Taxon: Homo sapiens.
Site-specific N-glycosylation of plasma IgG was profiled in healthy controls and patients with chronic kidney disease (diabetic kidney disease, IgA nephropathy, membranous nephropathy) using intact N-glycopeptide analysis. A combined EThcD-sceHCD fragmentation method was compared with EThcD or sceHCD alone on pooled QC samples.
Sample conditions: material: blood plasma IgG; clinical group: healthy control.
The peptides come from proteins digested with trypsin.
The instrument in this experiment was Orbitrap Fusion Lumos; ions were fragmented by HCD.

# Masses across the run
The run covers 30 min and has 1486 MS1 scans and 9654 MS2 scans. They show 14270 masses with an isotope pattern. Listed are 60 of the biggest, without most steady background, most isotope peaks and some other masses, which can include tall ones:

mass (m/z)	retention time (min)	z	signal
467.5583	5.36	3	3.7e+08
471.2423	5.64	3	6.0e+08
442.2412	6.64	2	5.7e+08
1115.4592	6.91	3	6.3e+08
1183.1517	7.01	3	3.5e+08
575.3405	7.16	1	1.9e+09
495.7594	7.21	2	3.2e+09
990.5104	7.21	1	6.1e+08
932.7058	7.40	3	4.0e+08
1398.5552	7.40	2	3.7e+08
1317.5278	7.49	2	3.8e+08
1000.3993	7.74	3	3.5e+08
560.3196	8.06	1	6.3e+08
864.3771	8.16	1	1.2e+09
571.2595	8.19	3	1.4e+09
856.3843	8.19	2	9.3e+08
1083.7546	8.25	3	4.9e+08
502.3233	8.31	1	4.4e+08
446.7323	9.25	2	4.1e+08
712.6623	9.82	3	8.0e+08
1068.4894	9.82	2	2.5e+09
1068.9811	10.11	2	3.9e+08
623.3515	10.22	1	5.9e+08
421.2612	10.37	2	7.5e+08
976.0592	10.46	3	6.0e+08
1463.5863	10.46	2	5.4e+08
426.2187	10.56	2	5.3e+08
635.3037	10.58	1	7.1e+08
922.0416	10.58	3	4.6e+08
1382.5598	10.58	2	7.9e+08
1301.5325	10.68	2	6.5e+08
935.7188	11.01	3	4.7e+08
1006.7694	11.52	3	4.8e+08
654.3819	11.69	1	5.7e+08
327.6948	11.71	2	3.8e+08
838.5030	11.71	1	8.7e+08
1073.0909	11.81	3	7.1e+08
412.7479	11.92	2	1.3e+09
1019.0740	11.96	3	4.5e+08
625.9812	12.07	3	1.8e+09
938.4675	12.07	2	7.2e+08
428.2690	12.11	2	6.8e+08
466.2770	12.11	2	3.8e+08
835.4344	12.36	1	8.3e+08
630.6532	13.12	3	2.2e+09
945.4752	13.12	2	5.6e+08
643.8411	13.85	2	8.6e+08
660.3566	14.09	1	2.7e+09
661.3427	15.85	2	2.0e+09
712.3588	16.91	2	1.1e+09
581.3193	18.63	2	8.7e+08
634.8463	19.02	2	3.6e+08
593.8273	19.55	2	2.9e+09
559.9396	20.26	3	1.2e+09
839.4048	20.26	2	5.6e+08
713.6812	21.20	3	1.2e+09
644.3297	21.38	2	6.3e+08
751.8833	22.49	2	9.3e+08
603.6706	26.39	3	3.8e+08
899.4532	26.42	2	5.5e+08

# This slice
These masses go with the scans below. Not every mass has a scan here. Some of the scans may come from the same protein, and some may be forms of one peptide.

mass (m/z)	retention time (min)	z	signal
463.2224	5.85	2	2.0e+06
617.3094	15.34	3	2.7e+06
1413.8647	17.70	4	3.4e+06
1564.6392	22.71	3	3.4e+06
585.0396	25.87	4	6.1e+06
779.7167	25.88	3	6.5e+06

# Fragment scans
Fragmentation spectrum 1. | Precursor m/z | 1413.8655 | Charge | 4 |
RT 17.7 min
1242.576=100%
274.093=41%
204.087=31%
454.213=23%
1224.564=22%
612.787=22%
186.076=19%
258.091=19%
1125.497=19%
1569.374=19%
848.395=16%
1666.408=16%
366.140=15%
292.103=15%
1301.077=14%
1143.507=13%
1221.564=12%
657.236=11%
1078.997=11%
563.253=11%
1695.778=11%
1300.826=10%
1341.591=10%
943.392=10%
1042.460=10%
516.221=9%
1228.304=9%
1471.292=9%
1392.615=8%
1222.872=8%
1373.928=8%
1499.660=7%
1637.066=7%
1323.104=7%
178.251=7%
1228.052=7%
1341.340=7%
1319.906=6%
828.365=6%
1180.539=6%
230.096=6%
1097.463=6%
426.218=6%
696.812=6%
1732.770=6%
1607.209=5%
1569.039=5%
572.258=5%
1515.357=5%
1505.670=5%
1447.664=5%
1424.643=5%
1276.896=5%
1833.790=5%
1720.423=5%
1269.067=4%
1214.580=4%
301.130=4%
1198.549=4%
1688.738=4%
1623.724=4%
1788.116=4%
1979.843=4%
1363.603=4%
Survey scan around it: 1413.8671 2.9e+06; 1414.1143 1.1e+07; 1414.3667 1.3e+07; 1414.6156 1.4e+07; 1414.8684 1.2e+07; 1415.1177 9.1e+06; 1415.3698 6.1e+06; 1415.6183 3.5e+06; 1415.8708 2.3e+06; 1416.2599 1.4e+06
Likeliest peptide: no peptide assigned

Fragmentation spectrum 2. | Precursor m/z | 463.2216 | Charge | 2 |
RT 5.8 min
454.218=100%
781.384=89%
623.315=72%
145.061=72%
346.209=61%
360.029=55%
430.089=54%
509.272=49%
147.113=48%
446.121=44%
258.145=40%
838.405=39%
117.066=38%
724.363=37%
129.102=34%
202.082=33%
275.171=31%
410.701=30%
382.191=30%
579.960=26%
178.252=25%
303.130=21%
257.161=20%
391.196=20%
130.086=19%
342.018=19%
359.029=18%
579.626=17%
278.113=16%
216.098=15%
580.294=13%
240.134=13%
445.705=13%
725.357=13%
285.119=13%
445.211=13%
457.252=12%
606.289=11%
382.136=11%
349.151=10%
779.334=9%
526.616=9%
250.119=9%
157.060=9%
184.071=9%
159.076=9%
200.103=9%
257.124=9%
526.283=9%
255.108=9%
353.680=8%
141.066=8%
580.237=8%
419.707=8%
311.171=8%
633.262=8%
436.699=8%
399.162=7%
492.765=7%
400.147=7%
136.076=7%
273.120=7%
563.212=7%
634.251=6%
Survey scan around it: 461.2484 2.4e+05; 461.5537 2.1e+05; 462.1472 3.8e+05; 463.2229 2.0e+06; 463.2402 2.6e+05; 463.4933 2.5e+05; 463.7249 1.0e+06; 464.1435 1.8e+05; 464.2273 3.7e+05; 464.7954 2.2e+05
Likeliest peptide: SGGTNYAQK
Probability: 99%
Fragment annotation: {"454.218": "precursor-H2O++", "781.384": "y7", "623.315": "y5", "145.061": "b2", "346.209": "y3", "509.272": "y4", "147.113": "y1", "258.145": "y2-NH3", "838.405": "y8", "117.066": "a2", "724.363": "y6", "129.102": "y1-H2O", "202.082": "b3", "275.171": "y2", "410.701": "y8-H2O++", "382.191": "y7-H2O++", "303.130": "b4", "257.161": "y2-H2O", "391.196": "y7++", "130.086": "y1-NH3", "278.113": "int NY", "216.098": "int TN", "285.119": "b4-H2O", "606.289": "y5-NH3", "349.151": "int NYA", "779.334": "b8", "250.119": "int NY-CO", "184.071": "b3-H2O", "159.076": "int GT", "200.103": "int AQ", "255.108": "int GTN-H2O", "353.680": "y6-H2O++", "141.066": "int GT-H2O", "580.237": "b6", "419.707": "y8++", "633.262": "b7-H2O", "399.162": "b5-H2O", "400.147": "b5-NH3", "136.076": "imm Y", "273.120": "int GTN", "563.212": "b6-NH3", "634.251": "b7-NH3"}

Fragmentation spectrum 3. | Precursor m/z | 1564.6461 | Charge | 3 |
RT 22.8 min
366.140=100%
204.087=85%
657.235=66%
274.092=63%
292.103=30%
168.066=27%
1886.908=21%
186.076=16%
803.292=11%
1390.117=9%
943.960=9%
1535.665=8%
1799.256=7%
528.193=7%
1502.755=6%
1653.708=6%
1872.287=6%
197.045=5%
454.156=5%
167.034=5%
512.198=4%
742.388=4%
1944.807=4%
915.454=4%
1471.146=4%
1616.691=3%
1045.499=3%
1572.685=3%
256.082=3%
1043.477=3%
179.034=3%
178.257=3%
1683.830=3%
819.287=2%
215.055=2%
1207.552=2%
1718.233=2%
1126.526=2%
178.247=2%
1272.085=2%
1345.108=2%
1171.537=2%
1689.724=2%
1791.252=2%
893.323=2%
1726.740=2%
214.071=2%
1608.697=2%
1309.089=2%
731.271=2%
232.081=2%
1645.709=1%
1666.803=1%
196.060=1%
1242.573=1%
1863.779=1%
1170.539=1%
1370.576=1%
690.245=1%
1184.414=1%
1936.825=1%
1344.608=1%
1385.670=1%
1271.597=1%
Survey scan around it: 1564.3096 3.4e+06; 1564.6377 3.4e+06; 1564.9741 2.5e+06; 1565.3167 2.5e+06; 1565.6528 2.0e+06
Likeliest peptide: LAN(HexNAc5Hex6Fuc1NeuAc3)LTQGEDQYYLR at M+1
Probability: 90%
Fragment annotation: {"366.140": "oxonium HexHexNAc", "204.087": "oxonium HexNAc", "657.235": "oxonium HexHexNAcNeuAc", "274.092": "oxonium NeuAc-H2O", "292.103": "oxonium NeuAc", "168.066": "oxonium HexNAc-2H2O", "1886.908": "Y1", "186.076": "oxonium HexNAc-H2O", "943.960": "Y1++", "528.193": "oxonium Hex2HexNAc", "512.198": "oxonium HexHexNAcFuc", "742.388": "y5", "1045.499": "Y2++", "1043.477": "y8", "1683.830": "Y0", "1207.552": "Y4++", "1126.526": "Y3++", "1171.537": "y9", "1385.670": "y11"}

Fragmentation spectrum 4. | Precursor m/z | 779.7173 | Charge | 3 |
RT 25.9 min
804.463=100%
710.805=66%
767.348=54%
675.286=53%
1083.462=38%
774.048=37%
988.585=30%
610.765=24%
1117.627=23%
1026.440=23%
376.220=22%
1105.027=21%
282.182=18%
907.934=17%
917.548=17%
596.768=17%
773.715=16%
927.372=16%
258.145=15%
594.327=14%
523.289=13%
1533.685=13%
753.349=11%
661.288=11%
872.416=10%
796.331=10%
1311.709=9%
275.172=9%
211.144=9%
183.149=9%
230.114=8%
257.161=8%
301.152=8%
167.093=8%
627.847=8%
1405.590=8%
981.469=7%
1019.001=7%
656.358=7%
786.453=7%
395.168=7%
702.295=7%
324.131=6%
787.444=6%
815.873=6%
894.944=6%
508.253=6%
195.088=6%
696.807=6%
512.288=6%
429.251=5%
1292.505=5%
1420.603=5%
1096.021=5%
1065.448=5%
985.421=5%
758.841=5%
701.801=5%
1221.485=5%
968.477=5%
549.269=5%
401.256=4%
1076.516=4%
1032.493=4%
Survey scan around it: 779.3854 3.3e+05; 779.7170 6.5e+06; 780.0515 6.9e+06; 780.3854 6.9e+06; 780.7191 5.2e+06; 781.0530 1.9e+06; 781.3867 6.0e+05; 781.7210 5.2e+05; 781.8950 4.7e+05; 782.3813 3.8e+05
Likeliest peptide: KGDTFSC(cam)MVGHEALPLAFTQK
Probability: 99%
Fragment annotation: {"804.463": "y7", "710.805": "b13++", "767.348": "b14++", "675.286": "b12++", "1083.462": "b10", "774.048": "precursor-NH3+++", "988.585": "y9", "610.765": "b11++", "1117.627": "y10", "1026.440": "b9", "376.220": "y3", "1105.027": "y20++", "282.182": "int ALP", "907.934": "b17++", "917.548": "y8", "773.715": "precursor-H2O+++", "927.372": "b8", "258.145": "y2-NH3", "594.327": "y5", "523.289": "y4", "1533.685": "b14", "872.416": "b16++", "796.331": "b7", "1311.709": "y12", "275.172": "y2", "211.144": "int LP", "183.149": "int LP-CO", "230.114": "int TQ", "257.161": "y2-H2O", "301.152": "b3", "167.093": "int GH-CO", "627.847": "y11++", "981.469": "b18++", "1019.001": "y18++", "656.358": "y12++", "786.453": "y7-H2O", "395.168": "int GHEA", "702.295": "b13-NH3++", "324.131": "int GHE", "787.444": "y7-NH3", "815.873": "b15++", "894.944": "y16++", "195.088": "int GH", "429.251": "int PLAF", "1420.603": "b13", "1096.021": "b20++", "1065.448": "b10-H2O", "758.841": "b14-NH3++", "701.801": "b13-H2O++", "968.477": "y17++", "549.269": "b5", "1076.516": "y19++"}

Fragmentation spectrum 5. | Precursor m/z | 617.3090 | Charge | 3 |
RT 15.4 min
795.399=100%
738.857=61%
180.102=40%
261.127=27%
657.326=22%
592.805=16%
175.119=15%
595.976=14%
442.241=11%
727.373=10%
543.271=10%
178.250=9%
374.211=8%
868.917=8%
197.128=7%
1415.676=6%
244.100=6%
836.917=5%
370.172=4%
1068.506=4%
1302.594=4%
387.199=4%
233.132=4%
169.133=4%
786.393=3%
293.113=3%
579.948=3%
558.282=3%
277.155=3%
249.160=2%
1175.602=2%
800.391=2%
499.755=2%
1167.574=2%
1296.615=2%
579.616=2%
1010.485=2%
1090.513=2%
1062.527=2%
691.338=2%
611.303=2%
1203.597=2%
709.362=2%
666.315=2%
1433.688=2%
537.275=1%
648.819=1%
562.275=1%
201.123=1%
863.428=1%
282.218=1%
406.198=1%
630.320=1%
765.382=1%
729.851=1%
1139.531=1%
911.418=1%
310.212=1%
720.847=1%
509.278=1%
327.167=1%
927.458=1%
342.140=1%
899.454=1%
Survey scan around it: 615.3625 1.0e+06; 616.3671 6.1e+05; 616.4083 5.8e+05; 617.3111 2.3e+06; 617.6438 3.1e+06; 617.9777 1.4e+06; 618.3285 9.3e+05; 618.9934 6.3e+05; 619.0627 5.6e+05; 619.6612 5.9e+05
Likeliest peptide: LM(ox)IYEVSN(deam)RPSGVPDR
Probability: 99%
Fragment annotation: {"795.399": "y14++", "738.857": "y13++", "261.127": "b2", "657.326": "y12++", "592.805": "y11++", "175.119": "y1", "595.976": "precursor-CH4SO+++", "442.241": "y8++", "727.373": "y7", "543.271": "y10++", "374.211": "b3", "868.917": "y15++", "197.128": "b2-CH4SO", "836.917": "y15-CH4SO++", "370.172": "y3-NH3", "1068.506": "y10-NH3", "387.199": "y3", "233.132": "a2", "786.393": "y14-H2O++", "293.113": "int YE", "579.948": "y15+++ iso1", "277.155": "int IY", "249.160": "int IY-CO", "499.755": "y9++", "1167.574": "y11-NH3", "1296.615": "y12-NH3", "579.616": "y15+++", "611.303": "precursor-H2O+++", "709.362": "y7-H2O", "666.315": "b5", "537.275": "b4", "648.819": "y12-NH3++", "562.275": "b9++", "406.198": "int IYE", "630.320": "y6", "765.382": "b6", "729.851": "y13-H2O++", "310.212": "b3-CH4SO", "509.278": "a4"}

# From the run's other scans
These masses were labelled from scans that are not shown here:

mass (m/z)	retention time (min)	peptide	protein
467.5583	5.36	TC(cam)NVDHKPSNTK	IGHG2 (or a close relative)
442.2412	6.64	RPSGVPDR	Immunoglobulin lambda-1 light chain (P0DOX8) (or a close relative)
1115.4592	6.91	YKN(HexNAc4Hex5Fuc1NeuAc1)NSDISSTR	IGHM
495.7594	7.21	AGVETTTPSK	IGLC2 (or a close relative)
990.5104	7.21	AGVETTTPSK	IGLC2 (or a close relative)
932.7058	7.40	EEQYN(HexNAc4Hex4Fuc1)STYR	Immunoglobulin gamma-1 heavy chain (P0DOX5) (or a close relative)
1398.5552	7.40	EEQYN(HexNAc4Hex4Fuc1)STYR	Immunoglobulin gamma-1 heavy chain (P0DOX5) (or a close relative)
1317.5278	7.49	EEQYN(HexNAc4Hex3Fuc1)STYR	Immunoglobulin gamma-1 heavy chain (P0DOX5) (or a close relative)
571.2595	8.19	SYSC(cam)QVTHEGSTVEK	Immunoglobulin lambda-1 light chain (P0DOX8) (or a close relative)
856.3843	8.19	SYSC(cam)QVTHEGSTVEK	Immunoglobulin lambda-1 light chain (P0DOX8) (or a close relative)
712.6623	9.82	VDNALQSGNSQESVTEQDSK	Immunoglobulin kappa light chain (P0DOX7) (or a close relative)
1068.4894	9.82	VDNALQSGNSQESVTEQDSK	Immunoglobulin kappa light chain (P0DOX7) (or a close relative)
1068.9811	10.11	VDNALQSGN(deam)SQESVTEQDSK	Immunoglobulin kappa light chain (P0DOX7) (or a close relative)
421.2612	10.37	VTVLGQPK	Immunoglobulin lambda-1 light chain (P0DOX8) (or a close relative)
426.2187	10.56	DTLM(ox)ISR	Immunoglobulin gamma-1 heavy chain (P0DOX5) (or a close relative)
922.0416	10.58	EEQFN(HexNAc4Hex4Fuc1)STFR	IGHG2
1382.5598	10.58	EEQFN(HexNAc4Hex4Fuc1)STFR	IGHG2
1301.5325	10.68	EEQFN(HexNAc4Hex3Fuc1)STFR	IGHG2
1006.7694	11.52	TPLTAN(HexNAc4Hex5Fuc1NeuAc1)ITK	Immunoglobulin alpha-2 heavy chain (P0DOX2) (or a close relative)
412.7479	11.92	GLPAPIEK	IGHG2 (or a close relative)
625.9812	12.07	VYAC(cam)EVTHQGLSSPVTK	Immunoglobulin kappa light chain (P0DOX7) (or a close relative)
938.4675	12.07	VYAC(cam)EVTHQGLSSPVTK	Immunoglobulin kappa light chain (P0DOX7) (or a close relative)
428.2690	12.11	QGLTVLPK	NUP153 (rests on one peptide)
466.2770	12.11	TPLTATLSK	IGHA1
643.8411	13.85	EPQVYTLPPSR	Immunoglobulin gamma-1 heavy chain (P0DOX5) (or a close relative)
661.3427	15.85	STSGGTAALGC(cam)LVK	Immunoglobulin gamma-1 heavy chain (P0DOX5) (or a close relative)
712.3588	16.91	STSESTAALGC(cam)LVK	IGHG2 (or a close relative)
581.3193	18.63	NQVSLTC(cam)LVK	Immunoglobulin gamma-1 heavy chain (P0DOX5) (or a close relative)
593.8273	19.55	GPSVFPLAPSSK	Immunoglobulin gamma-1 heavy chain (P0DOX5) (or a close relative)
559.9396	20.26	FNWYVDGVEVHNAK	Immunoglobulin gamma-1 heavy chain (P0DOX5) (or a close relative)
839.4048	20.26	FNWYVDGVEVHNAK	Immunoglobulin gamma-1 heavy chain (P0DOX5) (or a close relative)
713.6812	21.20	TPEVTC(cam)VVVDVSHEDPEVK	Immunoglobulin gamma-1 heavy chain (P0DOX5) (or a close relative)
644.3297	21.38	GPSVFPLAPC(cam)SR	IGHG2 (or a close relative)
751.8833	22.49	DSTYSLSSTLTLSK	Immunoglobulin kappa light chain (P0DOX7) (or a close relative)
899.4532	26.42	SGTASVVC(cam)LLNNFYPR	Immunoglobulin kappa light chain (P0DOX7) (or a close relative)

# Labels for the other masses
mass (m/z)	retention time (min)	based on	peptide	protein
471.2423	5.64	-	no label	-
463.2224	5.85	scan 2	SGGTNYAQK	IGHV1-2
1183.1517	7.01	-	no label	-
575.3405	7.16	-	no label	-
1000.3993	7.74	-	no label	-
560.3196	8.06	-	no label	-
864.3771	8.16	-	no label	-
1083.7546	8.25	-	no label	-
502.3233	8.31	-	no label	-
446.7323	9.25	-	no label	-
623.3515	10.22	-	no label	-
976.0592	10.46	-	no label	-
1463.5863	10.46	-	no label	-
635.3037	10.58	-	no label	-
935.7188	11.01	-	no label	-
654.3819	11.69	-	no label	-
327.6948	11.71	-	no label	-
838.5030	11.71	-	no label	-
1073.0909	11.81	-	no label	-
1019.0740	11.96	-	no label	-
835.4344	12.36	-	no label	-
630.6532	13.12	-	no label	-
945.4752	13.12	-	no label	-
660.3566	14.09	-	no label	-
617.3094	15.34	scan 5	LM(ox)IYEVSN(deam)RPSGVPDR	IGLV2-18
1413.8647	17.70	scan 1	no label	-
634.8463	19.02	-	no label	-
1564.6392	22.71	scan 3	LAN(HexNAc5Hex6Fuc1NeuAc3)LTQGEDQYYLR at M+1	CLU
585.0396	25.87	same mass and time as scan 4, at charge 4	KGDTFSC(cam)MVGHEALPLAFTQK	IGHA1
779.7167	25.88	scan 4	KGDTFSC(cam)MVGHEALPLAFTQK	IGHA1
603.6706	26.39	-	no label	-